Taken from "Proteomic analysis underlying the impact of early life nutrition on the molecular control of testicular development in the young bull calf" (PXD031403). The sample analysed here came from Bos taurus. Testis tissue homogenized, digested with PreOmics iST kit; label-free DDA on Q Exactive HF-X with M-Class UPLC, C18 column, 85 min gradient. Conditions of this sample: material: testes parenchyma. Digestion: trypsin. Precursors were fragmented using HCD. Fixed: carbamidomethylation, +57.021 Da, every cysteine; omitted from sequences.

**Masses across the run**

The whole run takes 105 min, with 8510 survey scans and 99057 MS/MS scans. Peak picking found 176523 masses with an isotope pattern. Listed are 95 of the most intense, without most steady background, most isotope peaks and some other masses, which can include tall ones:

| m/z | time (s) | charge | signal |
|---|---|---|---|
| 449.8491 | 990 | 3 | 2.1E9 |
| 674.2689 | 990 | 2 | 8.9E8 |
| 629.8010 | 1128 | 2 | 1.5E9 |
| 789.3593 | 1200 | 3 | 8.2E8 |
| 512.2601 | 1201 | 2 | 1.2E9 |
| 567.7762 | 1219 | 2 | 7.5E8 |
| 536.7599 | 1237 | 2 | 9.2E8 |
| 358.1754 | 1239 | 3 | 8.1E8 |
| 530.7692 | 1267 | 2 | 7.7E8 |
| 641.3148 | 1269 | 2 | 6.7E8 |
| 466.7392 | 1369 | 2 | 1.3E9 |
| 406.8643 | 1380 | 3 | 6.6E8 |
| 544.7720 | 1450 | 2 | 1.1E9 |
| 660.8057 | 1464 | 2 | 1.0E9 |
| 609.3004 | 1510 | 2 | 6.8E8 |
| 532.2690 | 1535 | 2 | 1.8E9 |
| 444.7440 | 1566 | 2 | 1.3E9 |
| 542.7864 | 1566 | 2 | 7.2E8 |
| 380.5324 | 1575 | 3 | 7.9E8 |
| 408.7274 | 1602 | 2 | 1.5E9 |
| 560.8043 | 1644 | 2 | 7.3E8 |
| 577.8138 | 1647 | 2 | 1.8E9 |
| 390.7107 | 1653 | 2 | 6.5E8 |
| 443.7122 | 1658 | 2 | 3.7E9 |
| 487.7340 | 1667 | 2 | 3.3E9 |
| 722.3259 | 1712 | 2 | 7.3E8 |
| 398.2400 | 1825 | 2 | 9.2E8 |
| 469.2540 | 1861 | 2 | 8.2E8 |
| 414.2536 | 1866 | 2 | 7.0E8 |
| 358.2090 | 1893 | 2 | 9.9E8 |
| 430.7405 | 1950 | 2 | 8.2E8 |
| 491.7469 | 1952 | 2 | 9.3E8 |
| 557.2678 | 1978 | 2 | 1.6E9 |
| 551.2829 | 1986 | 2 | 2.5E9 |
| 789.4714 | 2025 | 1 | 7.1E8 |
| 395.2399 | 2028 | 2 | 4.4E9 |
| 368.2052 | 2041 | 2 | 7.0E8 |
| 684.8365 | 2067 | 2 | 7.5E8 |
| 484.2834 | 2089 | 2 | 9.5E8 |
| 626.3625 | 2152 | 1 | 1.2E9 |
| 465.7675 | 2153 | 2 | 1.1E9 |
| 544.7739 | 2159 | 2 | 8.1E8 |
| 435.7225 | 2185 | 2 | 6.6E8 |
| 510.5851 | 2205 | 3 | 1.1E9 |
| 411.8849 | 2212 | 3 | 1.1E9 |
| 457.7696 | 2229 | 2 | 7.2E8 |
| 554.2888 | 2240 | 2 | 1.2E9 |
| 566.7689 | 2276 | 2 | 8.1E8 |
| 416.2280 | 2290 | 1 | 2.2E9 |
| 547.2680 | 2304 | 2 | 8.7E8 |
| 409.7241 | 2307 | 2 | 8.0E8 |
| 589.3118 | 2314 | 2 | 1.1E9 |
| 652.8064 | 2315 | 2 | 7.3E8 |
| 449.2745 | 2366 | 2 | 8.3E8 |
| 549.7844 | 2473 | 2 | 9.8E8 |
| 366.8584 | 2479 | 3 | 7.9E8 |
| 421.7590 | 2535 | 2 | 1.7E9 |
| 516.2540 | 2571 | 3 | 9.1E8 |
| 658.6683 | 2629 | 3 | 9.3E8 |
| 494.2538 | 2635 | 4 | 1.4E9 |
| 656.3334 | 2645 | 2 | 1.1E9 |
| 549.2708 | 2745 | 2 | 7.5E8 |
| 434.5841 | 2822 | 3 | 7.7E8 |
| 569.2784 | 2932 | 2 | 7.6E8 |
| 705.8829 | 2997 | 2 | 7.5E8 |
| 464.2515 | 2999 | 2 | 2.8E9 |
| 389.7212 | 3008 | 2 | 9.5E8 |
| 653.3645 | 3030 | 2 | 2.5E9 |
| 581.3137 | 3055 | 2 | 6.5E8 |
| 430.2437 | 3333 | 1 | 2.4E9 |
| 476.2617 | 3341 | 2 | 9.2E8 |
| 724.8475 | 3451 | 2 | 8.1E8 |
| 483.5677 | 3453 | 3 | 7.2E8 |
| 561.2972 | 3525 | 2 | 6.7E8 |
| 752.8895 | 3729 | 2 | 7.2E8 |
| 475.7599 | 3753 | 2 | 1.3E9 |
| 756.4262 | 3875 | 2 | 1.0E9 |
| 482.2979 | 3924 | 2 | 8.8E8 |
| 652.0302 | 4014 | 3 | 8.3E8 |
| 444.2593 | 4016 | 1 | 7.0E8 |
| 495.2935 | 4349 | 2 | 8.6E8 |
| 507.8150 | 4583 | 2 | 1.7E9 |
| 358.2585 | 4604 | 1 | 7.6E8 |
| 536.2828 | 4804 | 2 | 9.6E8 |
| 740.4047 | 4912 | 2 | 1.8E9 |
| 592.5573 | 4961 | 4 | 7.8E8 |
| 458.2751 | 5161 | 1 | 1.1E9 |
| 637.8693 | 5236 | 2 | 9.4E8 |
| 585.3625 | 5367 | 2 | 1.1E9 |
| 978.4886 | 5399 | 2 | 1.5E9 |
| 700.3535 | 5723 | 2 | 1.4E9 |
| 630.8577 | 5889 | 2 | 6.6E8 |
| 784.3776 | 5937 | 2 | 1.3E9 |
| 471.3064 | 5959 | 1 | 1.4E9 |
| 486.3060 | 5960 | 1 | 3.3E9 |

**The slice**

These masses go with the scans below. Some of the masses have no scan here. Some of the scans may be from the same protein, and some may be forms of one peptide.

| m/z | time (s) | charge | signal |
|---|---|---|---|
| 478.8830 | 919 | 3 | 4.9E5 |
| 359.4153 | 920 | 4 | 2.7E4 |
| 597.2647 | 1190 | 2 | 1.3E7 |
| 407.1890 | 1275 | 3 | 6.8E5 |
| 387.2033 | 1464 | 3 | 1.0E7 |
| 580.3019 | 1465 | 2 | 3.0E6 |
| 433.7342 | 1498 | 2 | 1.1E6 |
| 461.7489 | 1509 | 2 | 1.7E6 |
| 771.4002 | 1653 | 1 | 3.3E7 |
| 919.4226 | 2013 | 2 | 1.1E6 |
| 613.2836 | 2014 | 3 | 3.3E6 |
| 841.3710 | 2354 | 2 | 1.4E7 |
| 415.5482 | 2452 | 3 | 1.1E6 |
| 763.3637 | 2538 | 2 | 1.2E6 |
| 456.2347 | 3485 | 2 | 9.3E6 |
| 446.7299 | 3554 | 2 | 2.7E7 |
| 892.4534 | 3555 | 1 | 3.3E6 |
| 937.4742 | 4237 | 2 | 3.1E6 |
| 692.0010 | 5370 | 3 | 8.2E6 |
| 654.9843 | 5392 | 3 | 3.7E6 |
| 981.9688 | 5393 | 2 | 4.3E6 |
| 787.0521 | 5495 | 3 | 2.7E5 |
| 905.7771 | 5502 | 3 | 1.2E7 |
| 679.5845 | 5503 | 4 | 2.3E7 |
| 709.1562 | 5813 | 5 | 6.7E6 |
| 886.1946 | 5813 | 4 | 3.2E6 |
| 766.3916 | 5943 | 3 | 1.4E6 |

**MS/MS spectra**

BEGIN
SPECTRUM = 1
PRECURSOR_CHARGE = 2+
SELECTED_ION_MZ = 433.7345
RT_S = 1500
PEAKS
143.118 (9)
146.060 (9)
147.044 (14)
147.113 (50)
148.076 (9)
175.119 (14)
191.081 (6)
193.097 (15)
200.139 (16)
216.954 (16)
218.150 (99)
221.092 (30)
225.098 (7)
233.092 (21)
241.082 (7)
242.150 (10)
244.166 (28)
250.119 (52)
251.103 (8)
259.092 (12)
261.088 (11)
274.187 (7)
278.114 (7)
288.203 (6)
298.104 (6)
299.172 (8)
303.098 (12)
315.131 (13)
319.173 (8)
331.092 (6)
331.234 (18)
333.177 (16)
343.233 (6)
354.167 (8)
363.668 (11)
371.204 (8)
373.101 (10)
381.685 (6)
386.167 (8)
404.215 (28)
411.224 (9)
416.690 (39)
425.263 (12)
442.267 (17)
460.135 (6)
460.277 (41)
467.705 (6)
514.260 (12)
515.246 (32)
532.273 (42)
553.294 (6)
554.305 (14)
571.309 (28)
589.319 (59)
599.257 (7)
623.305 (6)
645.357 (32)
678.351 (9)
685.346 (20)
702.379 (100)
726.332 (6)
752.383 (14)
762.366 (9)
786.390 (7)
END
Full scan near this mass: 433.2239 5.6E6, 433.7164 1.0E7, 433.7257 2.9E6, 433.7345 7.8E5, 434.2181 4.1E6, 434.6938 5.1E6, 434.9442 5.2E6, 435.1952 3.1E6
Matched peaks: y1 +K (147.113), y2 +P (244.166), b4 (411.224), b6 +PD (623.305)
Suggested sequence: APLEPDPK - fairly high
Source protein: Vasorin (VASN, A0AAF6DM61)
Further peaks fit a co-eluting peptide: YGIQADAK/2 at m/z 433.22, with y2 (218.150), b2 (221.092), y3 (333.177), y4 (404.215), y5 (532.273), y6 (645.357), y7 (702.379)

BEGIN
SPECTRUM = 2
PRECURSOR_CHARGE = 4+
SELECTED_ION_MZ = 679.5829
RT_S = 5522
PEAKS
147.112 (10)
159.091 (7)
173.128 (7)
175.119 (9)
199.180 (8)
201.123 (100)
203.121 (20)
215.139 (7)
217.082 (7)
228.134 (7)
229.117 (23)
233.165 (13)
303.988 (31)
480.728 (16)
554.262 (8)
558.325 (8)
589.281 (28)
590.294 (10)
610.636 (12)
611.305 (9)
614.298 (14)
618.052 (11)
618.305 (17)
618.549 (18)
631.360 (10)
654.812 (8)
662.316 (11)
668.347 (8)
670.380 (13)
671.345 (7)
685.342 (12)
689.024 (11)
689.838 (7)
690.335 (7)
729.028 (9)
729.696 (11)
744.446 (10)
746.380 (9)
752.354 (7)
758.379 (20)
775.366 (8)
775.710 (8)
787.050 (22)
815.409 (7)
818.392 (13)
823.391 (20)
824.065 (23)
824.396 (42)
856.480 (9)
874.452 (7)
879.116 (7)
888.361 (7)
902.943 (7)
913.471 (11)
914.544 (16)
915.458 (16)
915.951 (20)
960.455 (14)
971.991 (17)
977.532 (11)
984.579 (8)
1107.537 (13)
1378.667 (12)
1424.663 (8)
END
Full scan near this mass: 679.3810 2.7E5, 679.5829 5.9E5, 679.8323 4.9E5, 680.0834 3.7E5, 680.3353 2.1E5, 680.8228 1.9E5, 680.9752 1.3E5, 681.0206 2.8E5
Matched peaks: y1 +R (175.119), y6 (823.391), y7 +H (960.455), y7 2+ (480.728), y8 2+ +F (554.262), y11 +ASL (1378.667), y11 2+ (689.838), y12 2+ +I (746.380), y15 2+ +SNH (915.458), y15 3+ (610.636), y16 2+ +L (971.991), y18 3+ +NQ (729.028), y20 3+ +SS (787.050), b2 +DL (229.117), a2 (201.123), y11 2+ M+1 (690.335)
Suggested sequence: DLQSSNQLSNHIASLFHEDQIYR - high
Source protein: Glucose-6-phosphate 1-dehydrogenase (G6PD, A0AAA9SCJ6)

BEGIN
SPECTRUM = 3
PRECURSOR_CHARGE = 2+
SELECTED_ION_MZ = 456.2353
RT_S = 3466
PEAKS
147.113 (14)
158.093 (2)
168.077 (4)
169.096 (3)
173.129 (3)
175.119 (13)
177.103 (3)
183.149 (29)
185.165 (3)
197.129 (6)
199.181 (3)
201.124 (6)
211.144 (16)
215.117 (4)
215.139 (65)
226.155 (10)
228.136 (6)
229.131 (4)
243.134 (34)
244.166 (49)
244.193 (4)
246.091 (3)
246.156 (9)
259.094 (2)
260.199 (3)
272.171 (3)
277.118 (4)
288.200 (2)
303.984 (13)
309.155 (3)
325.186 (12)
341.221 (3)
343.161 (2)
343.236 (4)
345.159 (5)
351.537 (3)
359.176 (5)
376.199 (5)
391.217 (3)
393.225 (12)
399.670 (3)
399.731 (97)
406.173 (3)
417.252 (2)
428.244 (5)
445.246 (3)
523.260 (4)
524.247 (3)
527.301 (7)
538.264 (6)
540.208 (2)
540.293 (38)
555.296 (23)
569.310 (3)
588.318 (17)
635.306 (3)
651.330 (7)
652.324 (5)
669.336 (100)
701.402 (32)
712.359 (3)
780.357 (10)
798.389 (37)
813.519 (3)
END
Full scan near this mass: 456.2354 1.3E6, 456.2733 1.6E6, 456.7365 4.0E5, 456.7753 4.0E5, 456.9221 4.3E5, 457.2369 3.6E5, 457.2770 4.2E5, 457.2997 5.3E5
Matched peaks: y1 +R (175.119), y2 +A (246.156), y3 +F (393.225), y4 +F (540.293), y5 +E (669.336), b2 +LE (243.134), y1-NH3 (158.093), y2-NH3 (229.131), y3-NH3 (376.199), y5-H2O (651.330), a2 (215.139), EE internal (259.094), EF internal (277.118)
Suggested sequence: LEEFFAR - high
Source protein: Glucose-6-phosphate 1-dehydrogenase (G6PD, A0AAA9SCJ6)
Further peaks fit a co-eluting peptide: IPLNMVPK/2 at m/z 456.27, with y1 (147.113), b2 (211.144), y2 (244.166), y3 (343.236), b5 (569.310), y5 (588.318), y6 (701.402)

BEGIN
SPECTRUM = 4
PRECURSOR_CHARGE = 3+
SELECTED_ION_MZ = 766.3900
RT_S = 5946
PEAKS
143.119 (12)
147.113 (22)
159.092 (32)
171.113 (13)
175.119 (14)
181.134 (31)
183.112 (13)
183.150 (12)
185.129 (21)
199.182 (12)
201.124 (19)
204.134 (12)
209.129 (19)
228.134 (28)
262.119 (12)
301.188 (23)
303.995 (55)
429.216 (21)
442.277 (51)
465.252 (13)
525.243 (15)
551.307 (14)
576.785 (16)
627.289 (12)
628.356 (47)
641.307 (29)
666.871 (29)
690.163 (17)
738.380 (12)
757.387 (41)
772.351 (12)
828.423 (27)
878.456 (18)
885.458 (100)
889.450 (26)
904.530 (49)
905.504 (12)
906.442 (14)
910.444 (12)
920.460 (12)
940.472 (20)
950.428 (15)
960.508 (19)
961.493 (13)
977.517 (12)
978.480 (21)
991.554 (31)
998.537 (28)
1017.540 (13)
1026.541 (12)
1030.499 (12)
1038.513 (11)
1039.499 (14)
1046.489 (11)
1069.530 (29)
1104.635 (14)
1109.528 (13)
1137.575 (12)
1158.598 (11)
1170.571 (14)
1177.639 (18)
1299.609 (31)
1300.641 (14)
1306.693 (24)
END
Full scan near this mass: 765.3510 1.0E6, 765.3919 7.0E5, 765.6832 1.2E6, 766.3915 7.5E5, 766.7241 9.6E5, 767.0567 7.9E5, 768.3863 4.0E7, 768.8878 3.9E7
Matched peaks: y1 +R (175.119), y4 +PGL (442.277), y5 +W (628.356), y6 +E (757.387), y7 +A (828.423), y8 +G (885.458), y9 +L (998.537), b8 (940.472), b9 +E (1069.530), b10 +T (1170.571), b11 +E (1299.609), y17-NH3 2+ (961.493), b10-H2O 2+ (576.785), b11-H2O 2+ (641.307), immonium W (159.092)
Suggested sequence: NDEALRQLETELGAEWPGLR - high
Source protein: Sepiapterin reductase (SPR, Q17QK8)

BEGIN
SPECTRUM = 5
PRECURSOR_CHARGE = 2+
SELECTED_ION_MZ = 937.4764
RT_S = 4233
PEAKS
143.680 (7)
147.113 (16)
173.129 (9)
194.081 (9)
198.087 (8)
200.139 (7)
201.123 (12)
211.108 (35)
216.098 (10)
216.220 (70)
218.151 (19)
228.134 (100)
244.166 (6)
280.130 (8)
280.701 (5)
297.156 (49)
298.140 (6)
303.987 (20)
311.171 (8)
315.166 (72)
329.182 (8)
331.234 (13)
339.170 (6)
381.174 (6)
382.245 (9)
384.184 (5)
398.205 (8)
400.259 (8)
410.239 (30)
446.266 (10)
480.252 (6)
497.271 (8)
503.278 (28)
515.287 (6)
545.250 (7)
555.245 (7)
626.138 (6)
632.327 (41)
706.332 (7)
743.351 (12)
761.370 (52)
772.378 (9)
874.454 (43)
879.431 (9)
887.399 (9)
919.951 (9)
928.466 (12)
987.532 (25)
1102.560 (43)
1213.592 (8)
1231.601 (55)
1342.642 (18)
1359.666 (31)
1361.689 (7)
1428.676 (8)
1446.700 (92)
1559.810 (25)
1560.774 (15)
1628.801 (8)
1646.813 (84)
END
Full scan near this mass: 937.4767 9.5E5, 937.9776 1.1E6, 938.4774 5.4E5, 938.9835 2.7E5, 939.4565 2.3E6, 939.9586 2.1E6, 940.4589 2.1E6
Matched peaks: y1 +K (147.113), y2 +A (218.151), y3 +L (331.234), y4 +D (446.266), y5 +G (503.278), y6 +E (632.327), y7 +E (761.370), y8 +L (874.454), y9 +L (987.532), y10 +D (1102.560), y11 +E (1231.601), y12 +Q (1359.666), y13 +S (1446.700), y14 +L (1559.810), y15 +S (1646.813), b2 +VQ (228.134), b3 +S (315.166), b5 +LS (515.287), b7 +QE (772.378), b8 +D (887.399), b13 (1428.676), y2-NH3 (201.123), y7-H2O (743.351), y11-H2O (1213.592), y12-NH3 (1342.642), y15-H2O (1628.801), y16-NH3 2+ (879.431), b2-NH3 (211.108), b3-H2O (297.156), b3-NH3 (298.140), b4-H2O (410.239), b5-H2O (497.271), a2 (200.139), precursor-H2O 2+ (928.466), QS-H2O internal (198.087), QS internal (216.098), QSL-H2O internal (311.171), QSL internal (329.182)
Suggested sequence: VQSLSQEDLLEEGDLAK - high
Source protein: Glucose-6-phosphate 1-dehydrogenase (G6PD, A0AAA9SCJ6)

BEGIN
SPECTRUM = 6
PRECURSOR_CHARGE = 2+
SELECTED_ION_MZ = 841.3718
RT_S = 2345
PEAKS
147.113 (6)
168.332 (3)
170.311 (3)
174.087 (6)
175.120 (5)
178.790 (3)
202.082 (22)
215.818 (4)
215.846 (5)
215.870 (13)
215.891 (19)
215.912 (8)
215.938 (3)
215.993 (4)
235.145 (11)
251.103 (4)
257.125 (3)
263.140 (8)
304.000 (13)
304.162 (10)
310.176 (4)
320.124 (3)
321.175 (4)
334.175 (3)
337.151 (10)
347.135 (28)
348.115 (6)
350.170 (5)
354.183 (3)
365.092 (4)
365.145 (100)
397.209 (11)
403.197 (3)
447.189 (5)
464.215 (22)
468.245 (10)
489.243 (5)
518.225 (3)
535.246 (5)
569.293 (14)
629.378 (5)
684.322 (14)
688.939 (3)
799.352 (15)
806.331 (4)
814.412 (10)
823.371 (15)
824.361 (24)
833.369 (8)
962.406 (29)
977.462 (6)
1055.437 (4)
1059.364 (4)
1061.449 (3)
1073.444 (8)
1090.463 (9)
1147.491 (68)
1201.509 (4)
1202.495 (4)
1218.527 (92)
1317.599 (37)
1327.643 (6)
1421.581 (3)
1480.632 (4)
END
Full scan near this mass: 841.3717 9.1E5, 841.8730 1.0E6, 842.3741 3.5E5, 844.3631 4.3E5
Matched peaks: y1 +K (147.113), y2 +Y (310.176), y3 +S (397.209), y4 +A (468.245), y5 +T (569.293), y6 +D (684.322), y7 +D (799.352), y8 +Y (962.406), y9 +Q (1090.463), y10 +G (1147.491), y11 +A (1218.527), y12 +V (1317.599), b2 +NS (202.082), b3 +Y (365.145), b4 +V (464.215), b5 +A (535.246), y9-NH3 (1073.444), y11-NH3 (1201.509), b3-H2O (347.135), b3-NH3 (348.115), b4-NH3 (447.189), b5-NH3 (518.225), a2 (174.087), a3 (337.151), YV-CO internal (235.145), SY internal (251.103), AGQ internal (257.125), YV internal (263.140), YVA internal (334.175), SYV internal (350.170)
Suggested sequence: NSYVAGQYDDTASYK - high
Source protein: Glucose-6-phosphate 1-dehydrogenase (G6PD, A0AAA9SCJ6)

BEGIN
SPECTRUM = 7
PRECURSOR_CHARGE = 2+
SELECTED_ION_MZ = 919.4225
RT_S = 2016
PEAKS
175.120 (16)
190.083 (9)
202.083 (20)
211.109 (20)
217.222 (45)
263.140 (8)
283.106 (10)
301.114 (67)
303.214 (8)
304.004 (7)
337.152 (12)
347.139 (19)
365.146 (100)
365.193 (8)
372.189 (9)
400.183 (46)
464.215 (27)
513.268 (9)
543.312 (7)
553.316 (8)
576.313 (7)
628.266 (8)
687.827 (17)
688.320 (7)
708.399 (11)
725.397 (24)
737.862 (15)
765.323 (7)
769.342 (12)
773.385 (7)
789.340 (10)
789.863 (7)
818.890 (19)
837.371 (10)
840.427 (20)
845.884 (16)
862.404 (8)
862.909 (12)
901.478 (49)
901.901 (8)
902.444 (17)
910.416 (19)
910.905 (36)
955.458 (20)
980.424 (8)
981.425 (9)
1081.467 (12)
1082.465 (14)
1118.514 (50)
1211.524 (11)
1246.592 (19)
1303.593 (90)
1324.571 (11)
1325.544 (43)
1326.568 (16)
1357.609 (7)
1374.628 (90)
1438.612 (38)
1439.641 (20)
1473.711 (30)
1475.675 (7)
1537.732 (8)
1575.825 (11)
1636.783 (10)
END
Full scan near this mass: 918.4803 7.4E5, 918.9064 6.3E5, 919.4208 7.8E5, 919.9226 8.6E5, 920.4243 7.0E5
Compared with scan 6, this peptide measures about 156.10 Da heavier. Shared peaks include scan 6's b2, b3 and b4. Moved by the same mass: that scan's y1 to 303.214 (y2 here), y3 to 553.316 (y4 here), y5 to 725.397 (y6 here), y6 to 840.427 (y7 here), y7 to 955.458 (y8 here).
Matched peaks: y1 +R (175.120), y2 +K (303.214), y4 +SY (553.316), y6 +TA (725.397), y7 +D (840.427), y8 +D (955.458), y9 +Y (1118.514), y10 +Q (1246.592), y11 +G (1303.593), y12 +A (1374.628), y12 2+ (687.827), y13 +V (1473.711), y14 +Y (1636.783), y14 2+ (818.890), y15 2+ +S (862.404), b2 +NS (202.083), b3 +Y (365.146), b4 +V (464.215), y12-NH3 (1357.609), b3-H2O (347.139), b9-H2O (980.424), a3 (337.152), precursor-H2O 2+ (910.416), precursor-NH3 2+ (910.905), YV internal (263.140), y15 2+ M+1 (862.909), b9-H2O M+1 (981.425)
Suggested sequence: NSYVAGQYDDTASYKR - high
Source protein: Glucose-6-phosphate 1-dehydrogenase (G6PD, A0AAA9SCJ6)
Further peaks fit a co-eluting peptide: DGQVINETSQHHDDLE/2 at m/z 918.91, with b3 (301.114), b4 (400.183), b5 (513.268), y5 (628.266), y6 (765.323), y9 (1081.467)

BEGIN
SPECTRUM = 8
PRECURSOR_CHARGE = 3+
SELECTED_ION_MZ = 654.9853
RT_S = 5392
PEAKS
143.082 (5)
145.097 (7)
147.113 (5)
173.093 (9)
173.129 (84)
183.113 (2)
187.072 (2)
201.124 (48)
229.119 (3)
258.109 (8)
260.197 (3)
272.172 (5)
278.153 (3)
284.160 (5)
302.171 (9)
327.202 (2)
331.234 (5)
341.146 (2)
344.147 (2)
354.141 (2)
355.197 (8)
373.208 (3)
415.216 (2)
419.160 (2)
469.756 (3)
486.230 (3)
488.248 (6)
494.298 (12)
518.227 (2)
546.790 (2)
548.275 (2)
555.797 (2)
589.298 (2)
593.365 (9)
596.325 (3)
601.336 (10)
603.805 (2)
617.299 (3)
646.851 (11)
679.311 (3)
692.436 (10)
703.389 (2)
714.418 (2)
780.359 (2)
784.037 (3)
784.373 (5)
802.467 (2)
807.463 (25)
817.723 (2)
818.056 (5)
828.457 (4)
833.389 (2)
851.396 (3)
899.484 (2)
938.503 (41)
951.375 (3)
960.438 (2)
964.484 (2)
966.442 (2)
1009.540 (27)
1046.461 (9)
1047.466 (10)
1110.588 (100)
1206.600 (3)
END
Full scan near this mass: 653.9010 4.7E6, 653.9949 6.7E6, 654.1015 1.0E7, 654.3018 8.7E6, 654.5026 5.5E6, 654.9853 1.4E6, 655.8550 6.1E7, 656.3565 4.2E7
Matched peaks: y2 +PR (272.172), y4 +SE (488.248), y5 +I (601.336), y6 +I (714.418), y7 +N (828.457), y8 +A (899.484), b2 +EQ (258.109), b8 (951.375), b3-H2O (354.141)
Suggested sequence: EQNYSDDVLANIISEPR - fairly high
Source protein: Amyloid-beta A4 protein (APP, A0A3Q1LUG2)
Further peaks fit a co-eluting peptide: TVTAMDVVYALK/2 at m/z 655.85, with y1 (147.113), b2 (201.124), y2 (260.197), b3 (302.171), y3 (331.234), b4 (373.208), y4 (494.298), y5 (593.365), y6 (692.436), y7 (807.463), y8 (938.503), y9 (1009.540), y10 (1110.588)

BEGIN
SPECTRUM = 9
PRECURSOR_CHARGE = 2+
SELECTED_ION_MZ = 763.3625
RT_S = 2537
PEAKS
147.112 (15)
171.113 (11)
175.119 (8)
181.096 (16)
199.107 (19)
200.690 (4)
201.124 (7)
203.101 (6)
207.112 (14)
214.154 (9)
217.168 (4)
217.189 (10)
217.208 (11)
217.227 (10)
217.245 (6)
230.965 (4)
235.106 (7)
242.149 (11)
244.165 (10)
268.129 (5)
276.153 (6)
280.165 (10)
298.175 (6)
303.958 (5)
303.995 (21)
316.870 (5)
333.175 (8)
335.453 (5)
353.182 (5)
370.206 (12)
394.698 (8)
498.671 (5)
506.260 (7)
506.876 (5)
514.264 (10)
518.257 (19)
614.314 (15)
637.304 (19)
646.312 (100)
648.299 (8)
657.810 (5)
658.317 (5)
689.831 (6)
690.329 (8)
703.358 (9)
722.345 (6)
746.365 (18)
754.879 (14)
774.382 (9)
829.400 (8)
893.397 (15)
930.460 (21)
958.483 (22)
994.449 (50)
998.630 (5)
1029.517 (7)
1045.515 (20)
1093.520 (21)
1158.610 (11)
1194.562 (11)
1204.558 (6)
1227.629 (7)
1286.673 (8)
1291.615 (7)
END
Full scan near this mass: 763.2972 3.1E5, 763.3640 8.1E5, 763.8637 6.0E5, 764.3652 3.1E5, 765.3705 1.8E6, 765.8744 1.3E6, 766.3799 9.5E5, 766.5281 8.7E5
Matched peaks: y1 +K (147.112), y2 +E (276.153), y3 +G (333.175), y5 +GQ (518.257), y7 +VE (746.365), y8 +M[+15.9949] (893.397), y9 +T (994.449), y10 +V (1093.520), y11 +T (1194.562), y12 +P (1291.615), y12 2+ (646.312), y13 2+ +S (689.831), b2 +FS (235.106), y8-CH4SO (829.400), y10-CH4SO (1029.517), y12-CH4SO 2+ (614.314), y12-H2O 2+ (637.304), b5-H2O (514.264), a2 (207.112), PT-CO internal (171.113), PT-H2O internal (181.096), PT internal (199.107), TV internal (201.124), PTV-H2O internal (280.165), PTV internal (298.175), y13 2+ M+1 (690.329)
Suggested sequence: FSPTVTM[+15.9949]VEGQGEK - high
Source protein: Complement factor properdin (CFP, Q17QC8)

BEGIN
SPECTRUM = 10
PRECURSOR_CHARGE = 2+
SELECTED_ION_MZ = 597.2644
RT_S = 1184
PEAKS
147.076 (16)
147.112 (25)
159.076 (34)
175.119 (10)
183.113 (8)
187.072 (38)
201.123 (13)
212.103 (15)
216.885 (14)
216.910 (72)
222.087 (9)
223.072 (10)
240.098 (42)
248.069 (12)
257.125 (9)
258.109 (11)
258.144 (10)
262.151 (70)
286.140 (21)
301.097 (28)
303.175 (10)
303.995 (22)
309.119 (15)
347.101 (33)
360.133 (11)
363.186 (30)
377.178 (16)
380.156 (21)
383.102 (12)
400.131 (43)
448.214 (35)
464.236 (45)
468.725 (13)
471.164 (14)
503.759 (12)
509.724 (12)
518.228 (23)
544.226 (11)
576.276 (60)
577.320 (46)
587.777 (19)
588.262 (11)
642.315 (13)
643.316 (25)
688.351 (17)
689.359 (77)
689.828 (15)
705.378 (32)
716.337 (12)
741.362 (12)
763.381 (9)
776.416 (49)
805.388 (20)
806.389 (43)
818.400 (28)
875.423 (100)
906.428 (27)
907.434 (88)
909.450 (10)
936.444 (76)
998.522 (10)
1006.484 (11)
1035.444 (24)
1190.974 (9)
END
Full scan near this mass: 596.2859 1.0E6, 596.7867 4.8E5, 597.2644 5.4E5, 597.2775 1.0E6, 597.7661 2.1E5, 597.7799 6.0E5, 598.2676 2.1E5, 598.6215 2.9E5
Matched peaks: y1 +R (175.119), y2 +S (262.151), y3 +D (377.178), y4 +A (448.214), y5 +Q (576.276), y6 +L (689.359), y7 +E (818.400), y8 +G (875.423), y9 +C (1035.444), y9 2+ (518.228), b2 +AS (159.076), b3-H2O (301.097), precursor-H2O 2+ (588.262), CGE internal (347.101)
Suggested sequence: ASCGELQADSR - high
Source protein: Glucose-6-phosphate 1-dehydrogenase (G6PD, A0AAA9SCJ6)
Further peaks fit a co-eluting peptide: EQCAQLTSEK/2 at m/z 597.28, with y1 (147.112), b2 (258.109), y3 (363.186), y4 (464.236), y5 (577.320), y6 (705.378), y7 (776.416), y8 (936.444)

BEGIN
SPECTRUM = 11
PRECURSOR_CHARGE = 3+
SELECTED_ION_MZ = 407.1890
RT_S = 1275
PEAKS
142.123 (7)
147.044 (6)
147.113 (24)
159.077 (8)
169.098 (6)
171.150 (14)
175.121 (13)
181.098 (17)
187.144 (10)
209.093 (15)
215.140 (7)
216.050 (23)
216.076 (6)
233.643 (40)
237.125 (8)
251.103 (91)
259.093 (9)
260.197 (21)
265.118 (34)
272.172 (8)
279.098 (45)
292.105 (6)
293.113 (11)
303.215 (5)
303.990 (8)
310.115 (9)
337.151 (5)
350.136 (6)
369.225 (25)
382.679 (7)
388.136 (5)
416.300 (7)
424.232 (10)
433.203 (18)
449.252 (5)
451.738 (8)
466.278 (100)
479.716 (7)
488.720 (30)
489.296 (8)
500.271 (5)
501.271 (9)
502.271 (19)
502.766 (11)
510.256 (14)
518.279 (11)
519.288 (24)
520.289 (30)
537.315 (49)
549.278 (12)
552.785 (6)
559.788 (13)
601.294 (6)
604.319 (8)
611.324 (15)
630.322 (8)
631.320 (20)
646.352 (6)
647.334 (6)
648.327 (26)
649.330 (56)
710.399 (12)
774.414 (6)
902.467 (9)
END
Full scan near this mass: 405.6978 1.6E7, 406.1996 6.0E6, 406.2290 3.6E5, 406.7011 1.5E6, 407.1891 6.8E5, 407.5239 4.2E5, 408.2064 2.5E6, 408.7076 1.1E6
Matched peaks: nothing assigned
Suggested sequence: no reliable match

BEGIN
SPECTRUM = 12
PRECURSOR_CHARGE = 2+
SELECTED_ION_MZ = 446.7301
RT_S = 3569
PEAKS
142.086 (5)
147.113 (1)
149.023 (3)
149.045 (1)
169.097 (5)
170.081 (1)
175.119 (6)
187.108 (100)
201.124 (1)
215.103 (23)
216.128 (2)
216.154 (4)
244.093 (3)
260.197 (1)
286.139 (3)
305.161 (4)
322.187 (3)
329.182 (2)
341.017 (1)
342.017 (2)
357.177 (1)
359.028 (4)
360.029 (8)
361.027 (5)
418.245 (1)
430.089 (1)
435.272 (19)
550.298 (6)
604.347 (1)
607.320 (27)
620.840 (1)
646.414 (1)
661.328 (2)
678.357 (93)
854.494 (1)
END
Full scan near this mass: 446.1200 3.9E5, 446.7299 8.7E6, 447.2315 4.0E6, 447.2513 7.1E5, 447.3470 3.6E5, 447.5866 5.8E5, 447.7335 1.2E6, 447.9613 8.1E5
Matched peaks: y1 +R (175.119), y2 +F (322.187), y3 +I (435.272), y4 +D (550.298), y5 +G (607.320), y6 +A (678.357), b2 +DV (215.103), b3 +A (286.139), y2-NH3 (305.161), y3-NH3 (418.245), y6-NH3 (661.328), a2 (187.108), AGD internal (244.093), AGDI internal (357.177)
Suggested sequence: DVAGDIFR - high
Source protein: Glucose-6-phosphate 1-dehydrogenase (G6PD, A0AAA9SCJ6)

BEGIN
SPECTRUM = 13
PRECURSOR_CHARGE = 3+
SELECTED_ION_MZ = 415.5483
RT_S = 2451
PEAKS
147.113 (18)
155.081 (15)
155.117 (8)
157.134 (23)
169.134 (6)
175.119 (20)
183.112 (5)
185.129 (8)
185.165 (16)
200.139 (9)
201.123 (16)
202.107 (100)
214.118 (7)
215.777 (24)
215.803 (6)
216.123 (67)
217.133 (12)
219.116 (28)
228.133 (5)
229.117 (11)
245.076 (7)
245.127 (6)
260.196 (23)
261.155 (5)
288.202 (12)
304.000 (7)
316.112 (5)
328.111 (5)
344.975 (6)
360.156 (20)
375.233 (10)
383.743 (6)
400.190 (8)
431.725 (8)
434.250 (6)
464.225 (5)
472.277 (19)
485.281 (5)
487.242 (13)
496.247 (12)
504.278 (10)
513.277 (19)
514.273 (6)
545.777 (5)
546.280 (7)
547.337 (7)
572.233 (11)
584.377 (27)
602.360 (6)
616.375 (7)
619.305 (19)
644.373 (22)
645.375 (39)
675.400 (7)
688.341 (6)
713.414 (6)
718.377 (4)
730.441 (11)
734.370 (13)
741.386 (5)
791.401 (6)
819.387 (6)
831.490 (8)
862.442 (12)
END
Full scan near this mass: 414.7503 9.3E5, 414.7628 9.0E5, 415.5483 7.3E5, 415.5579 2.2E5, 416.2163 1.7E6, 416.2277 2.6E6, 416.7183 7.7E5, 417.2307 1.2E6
Matched peaks: y1 +R (175.119), y3 +MK (434.250), y4 +L (547.337), y6 +DE (791.401), y7 +A (862.442), y7 2+ (431.725), y8 2+ +E (496.247), y9 2+ +V (545.777), b2 +GP (155.081), y8-H2O 2+ (487.242), y9 2+ M+1 (546.280)
Suggested sequence: GPVEADELMKR - fairly high
Source protein: Glucose-6-phosphate 1-dehydrogenase (G6PD, A0AAA9SCJ6)
Further peaks fit a co-eluting peptide: NREILDESLR/3 at m/z 415.56, with y2 (288.202), y3 (375.233), b3 (400.190), y4 (504.278), b4 (513.277), y5 (619.305), b6 (741.386)

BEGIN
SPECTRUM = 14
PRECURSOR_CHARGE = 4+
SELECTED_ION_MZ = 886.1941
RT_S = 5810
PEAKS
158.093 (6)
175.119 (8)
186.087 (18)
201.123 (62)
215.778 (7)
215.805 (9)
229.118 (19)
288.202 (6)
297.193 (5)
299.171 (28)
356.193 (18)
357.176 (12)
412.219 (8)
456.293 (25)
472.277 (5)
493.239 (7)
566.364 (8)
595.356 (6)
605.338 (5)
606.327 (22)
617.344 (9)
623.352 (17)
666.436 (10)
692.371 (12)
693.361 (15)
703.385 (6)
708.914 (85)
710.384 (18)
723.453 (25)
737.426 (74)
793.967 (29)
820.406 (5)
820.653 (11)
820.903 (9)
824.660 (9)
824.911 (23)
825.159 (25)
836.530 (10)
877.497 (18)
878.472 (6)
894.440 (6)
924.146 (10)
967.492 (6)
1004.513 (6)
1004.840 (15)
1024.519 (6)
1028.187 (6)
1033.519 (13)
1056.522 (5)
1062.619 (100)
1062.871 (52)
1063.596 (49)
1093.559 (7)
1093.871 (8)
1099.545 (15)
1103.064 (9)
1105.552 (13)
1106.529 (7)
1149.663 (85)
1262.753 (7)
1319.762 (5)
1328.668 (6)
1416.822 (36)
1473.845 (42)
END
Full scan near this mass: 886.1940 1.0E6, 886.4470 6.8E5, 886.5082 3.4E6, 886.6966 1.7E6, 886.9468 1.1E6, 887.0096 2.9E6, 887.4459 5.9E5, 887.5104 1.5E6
Relative to scan 2, the neutral mass is about 826.44 Da heavier. Recurring here: that scan's b2. Shifted by that mass, divided by the ion's charge: that scan's y8 2+ to 967.492 (y15 2+ here), y11 2+ to 1103.064 (y18 2+ here), y15 2+ to 1328.668 (y22 2+ here), y18 3+ to 1004.513 (y25 3+ here).
Matched peaks: y5 (617.344), y11 2+ (703.385), y15 2+ (967.492), y18 2+ +ASL (1103.064), y22 2+ (1328.668), y25 3+ +NQL (1004.513), y26 3+ +S (1033.519), b2 +DL (229.118), b3 +Q (357.176), a2 (201.123), y25 3+ M+1 (1004.840)
Suggested sequence: DLQSSNQLSNHIASLFHEDQIYRIDHYLGK - fairly high
Source protein: Glucose-6-phosphate 1-dehydrogenase (G6PD, A0AAA9SCJ6)
Further peaks fit a co-eluting peptide: NALGPGLSPELGPLPALR/2 at m/z 886.51, with y1 (175.119), b2 (186.087), y2 (288.202), b3 (299.171), b4 (356.193), y4 (456.293), b7 (623.352), y6 (666.436), b8 (710.384), y7 (723.453), y11 (1149.663), y12 (1262.753), y14 (1416.822), y15 (1473.845)

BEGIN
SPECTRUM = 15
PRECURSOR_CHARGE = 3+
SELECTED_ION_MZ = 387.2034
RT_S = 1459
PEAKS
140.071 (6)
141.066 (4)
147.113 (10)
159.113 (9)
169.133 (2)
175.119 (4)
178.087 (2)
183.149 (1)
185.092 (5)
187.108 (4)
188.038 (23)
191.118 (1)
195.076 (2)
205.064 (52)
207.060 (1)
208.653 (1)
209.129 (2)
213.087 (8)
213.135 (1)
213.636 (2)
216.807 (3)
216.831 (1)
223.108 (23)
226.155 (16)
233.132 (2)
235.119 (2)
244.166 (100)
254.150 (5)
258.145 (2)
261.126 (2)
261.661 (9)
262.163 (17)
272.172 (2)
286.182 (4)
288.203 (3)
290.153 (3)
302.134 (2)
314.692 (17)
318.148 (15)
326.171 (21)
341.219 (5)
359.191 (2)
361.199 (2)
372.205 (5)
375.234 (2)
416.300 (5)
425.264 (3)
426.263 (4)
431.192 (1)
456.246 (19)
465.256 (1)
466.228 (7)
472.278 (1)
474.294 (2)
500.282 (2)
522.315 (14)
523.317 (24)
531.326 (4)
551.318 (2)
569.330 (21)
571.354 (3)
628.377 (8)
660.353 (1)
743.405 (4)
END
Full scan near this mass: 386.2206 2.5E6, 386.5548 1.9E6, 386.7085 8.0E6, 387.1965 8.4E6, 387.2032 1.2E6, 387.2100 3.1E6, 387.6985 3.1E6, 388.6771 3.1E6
Matched peaks: y1 +K (147.113), y3 +LR (416.300), y3 2+ (208.653), y4 +D (531.326), y5 +P (628.377), y5 2+ (314.692), y6 +D (743.405), y6 2+ (372.205), y8 2+ +SV (465.256), y8-H2O 2+ (456.246), b2-H2O (213.087)
Suggested sequence: ETSVDPDLRK - high
Source protein: Sepiapterin reductase (SPR, Q17QK8)
Further peaks fit a co-eluting peptide: VGTTLPGK/2 at m/z 386.73, with b3 (258.145), b4 (359.191), b5 (472.278), b6 (569.330)

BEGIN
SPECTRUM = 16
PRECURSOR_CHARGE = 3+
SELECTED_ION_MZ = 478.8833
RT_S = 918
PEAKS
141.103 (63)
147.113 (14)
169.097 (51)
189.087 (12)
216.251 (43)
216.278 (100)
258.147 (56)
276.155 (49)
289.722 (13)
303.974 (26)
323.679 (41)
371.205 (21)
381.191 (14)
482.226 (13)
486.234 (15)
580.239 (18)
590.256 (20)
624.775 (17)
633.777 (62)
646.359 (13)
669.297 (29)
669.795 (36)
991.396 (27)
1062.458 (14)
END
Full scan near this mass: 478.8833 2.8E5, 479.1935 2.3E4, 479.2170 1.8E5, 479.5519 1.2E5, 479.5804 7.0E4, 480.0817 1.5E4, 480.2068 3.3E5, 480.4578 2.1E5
Matched peaks: y1 +K (147.113), y2 +E (276.155), y5 +VRD (646.359), y5 2+ (323.679), y6 2+ +D (381.191), y8 2+ +SD (482.226), y10 2+ +TD (590.256), y11 2+ +S (633.777), y12 2+ +A (669.297), b2 +PA (169.097), b11 2+ (580.239), y2-H2O (258.147), y11-H2O 2+ (624.775), a2 (141.103), ST internal (189.087), DVR internal (371.205), DDVR internal (486.234), y12 2+ M+1 (669.795)
Suggested sequence: PASTDSDDVRDEK - high
Source protein: Glucose-6-phosphate 1-dehydrogenase (G6PD, A0AAA9SCJ6)

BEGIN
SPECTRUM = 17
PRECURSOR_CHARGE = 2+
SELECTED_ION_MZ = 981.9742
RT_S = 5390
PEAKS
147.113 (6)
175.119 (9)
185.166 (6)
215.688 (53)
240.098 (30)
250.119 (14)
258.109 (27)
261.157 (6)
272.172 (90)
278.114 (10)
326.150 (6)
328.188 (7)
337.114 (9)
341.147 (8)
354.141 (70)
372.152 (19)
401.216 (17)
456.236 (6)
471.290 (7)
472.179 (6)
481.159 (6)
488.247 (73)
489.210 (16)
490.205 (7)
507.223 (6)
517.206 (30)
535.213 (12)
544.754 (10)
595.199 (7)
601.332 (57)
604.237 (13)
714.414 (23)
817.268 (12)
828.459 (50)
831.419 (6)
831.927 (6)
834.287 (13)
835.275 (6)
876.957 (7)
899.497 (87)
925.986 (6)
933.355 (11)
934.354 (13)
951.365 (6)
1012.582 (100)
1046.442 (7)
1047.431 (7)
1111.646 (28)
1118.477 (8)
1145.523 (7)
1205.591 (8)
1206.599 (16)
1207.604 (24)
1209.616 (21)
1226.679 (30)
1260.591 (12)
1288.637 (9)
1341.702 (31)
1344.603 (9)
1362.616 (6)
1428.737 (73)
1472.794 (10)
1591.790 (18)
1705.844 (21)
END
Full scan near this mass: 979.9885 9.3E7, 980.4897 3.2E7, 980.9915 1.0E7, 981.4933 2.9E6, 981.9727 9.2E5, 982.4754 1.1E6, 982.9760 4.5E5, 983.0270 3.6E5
The same neutral mass as scan 8, at another charge and at about the same time. The peaks in common include that scan's b2, b8, y2, y4, y5, y6, y7 and y8.
Matched peaks: y1 +R (175.119), y2 +P (272.172), y3 +E (401.216), y4 +S (488.247), y5 +I (601.332), y6 +I (714.414), y7 +N (828.459), y8 +A (899.497), y9 +L (1012.582), y10 +V (1111.646), y11 +D (1226.679), y12 +D (1341.702), y13 +S (1428.737), y14 +Y (1591.790), y15 +N (1705.844), b2 +EQ (258.109), b3 +N (372.152), b4 +Y (535.213), b8 (951.365), b12 (1362.616), b2-H2O (240.098), b3-H2O (354.141), b4-H2O (517.206), b5-H2O (604.237), b7-H2O (834.287), b7-NH3 (835.275), b8-H2O (933.355), b9-H2O (1046.442), b9-NH3 (1047.431), b12-H2O (1344.603), a4 (507.223), NY-CO internal (250.119), NY internal (278.114), DVL internal (328.188), YSDD internal (481.159)
Suggested sequence: EQNYSDDVLANIISEPR - high
Source protein: Amyloid-beta A4 protein (APP, A0A3Q1LUG2)

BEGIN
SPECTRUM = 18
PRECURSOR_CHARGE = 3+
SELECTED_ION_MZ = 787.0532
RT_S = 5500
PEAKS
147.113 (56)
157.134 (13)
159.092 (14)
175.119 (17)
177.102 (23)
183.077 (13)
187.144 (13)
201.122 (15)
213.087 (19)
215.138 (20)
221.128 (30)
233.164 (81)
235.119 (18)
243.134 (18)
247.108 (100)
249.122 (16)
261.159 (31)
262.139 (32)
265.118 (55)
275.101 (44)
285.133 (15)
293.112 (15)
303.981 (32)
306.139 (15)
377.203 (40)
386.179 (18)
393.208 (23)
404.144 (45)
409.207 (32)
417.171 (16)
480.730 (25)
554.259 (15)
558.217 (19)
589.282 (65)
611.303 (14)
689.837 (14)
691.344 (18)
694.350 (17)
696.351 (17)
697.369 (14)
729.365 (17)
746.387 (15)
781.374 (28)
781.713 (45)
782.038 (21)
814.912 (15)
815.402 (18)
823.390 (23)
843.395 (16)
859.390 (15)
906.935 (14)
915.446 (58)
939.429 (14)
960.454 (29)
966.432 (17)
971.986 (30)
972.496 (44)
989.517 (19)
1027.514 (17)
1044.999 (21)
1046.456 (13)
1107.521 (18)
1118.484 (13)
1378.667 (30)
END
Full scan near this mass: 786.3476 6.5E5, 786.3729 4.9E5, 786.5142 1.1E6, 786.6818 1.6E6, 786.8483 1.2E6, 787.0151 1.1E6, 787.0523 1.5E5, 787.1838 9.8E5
Against scan 2, this peptide measures about 356.16 Da lighter. Recurring here: scan 2's y7, y7 2+, y8 2+, y11, y11 2+, y12 2+, y15 2+ and y16 2+.
Matched peaks: y1 +R (175.119), y5 (694.350), y6 +E (823.390), y7 +H (960.454), y7 2+ (480.730), y8 +F (1107.521), y8 2+ (554.259), y11 +ASL (1378.667), y11 2+ (689.837), y12 2+ +I (746.387), y13 2+ +H (814.912), y15 2+ +SN (915.446), y16 2+ +L (971.986), b4 (417.171), y15-NH3 2+ (906.935), y17-NH3 2+ (1027.514), b13-H2O 2+ (691.344), precursor-NH3 3+ (781.374), precursor-NH3 3+ M+1 (781.713), y16 2+ M+1 (972.496)
Suggested sequence: SSNQLSNHIASLFHEDQIYR - high
Source protein: Glucose-6-phosphate 1-dehydrogenase (G6PD, A0AAA9SCJ6)

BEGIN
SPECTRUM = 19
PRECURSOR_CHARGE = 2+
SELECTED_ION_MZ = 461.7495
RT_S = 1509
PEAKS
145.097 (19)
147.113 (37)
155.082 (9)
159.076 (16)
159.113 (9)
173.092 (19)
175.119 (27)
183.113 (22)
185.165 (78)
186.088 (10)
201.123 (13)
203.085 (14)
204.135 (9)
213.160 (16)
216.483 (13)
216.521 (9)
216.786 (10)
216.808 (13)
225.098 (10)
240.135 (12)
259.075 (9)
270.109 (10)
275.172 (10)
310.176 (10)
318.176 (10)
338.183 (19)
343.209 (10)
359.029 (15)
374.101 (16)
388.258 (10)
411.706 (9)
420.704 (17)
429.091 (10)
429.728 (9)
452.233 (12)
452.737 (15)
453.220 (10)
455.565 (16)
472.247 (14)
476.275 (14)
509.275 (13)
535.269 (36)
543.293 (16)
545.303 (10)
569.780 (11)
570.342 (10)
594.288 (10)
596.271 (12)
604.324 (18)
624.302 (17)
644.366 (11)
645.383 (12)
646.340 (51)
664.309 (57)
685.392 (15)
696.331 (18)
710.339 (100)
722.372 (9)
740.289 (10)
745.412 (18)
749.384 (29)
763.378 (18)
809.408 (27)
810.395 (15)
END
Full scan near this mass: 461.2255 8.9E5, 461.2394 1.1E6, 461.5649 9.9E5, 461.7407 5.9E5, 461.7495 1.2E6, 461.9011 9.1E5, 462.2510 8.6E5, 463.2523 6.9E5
Matched peaks: y1 +K (147.113), y4 +TLD (476.275), y6 +SM[+15.9949] (710.339), y7 +V (809.408), b2 +IV (213.160), y6-CH4SO (646.340), y7-CH4SO (745.412), a2 (185.165)
Suggested sequence: IVSM[+15.9949]TLDK - high
Source protein: Cohesin subunit SA (STAG2, G3X6R3)

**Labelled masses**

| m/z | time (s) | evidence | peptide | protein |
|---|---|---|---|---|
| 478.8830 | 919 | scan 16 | PASTDSDDVRDEK | G6PD |
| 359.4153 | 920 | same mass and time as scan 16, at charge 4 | PASTDSDDVRDEK | G6PD |
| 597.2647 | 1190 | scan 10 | ASCGELQADSR | G6PD |
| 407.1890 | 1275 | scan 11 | unassigned | - |
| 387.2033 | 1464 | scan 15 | ETSVDPDLRK | SPR |
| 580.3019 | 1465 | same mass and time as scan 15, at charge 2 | ETSVDPDLRK | SPR |
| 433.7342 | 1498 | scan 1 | APLEPDPK | VASN |
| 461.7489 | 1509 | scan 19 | IVSM[+15.9949]TLDK | STAG2 |
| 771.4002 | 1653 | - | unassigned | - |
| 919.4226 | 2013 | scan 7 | NSYVAGQYDDTASYKR | G6PD |
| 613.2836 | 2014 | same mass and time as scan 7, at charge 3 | NSYVAGQYDDTASYKR | G6PD |
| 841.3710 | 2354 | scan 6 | NSYVAGQYDDTASYK | G6PD |
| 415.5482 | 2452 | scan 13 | GPVEADELMKR | G6PD |
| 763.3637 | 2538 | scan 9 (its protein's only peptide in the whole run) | FSPTVTM[+15.9949]VEGQGEK | CFP (rests on one peptide) |
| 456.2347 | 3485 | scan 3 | LEEFFAR | G6PD |
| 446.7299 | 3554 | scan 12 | DVAGDIFR | G6PD |
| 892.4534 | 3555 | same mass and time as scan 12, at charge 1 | DVAGDIFR | G6PD |
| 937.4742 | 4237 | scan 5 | VQSLSQEDLLEEGDLAK | G6PD |
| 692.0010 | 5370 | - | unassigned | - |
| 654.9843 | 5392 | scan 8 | EQNYSDDVLANIISEPR | APP |
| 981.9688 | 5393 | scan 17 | EQNYSDDVLANIISEPR | APP |
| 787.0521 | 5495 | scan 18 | SSNQLSNHIASLFHEDQIYR | G6PD |
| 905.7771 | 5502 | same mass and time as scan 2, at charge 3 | DLQSSNQLSNHIASLFHEDQIYR | G6PD |
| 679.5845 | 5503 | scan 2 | DLQSSNQLSNHIASLFHEDQIYR | G6PD |
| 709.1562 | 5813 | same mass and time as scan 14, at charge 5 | DLQSSNQLSNHIASLFHEDQIYRIDHYLGK | G6PD |
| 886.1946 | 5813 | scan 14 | DLQSSNQLSNHIASLFHEDQIYRIDHYLGK | G6PD |
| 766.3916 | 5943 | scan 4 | NDEALRQLETELGAEWPGLR | SPR |

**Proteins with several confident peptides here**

- Scans 2, 3, 5, 6, 7, 10, 12, 13, 14, 16 and 18: 11 peptides of Glucose-6-phosphate 1-dehydrogenase (G6PD, A0AAA9SCJ6). These scans cover residues 5-15, 99-115, 168-190, 246-275, 346-358, 445-452 and 558-568 of its 585 residues.
- Scans 4 and 15: 2 peptides of Sepiapterin reductase (SPR, Q17QK8). These scans cover residues 49-68 and 217-226 of its 267 residues.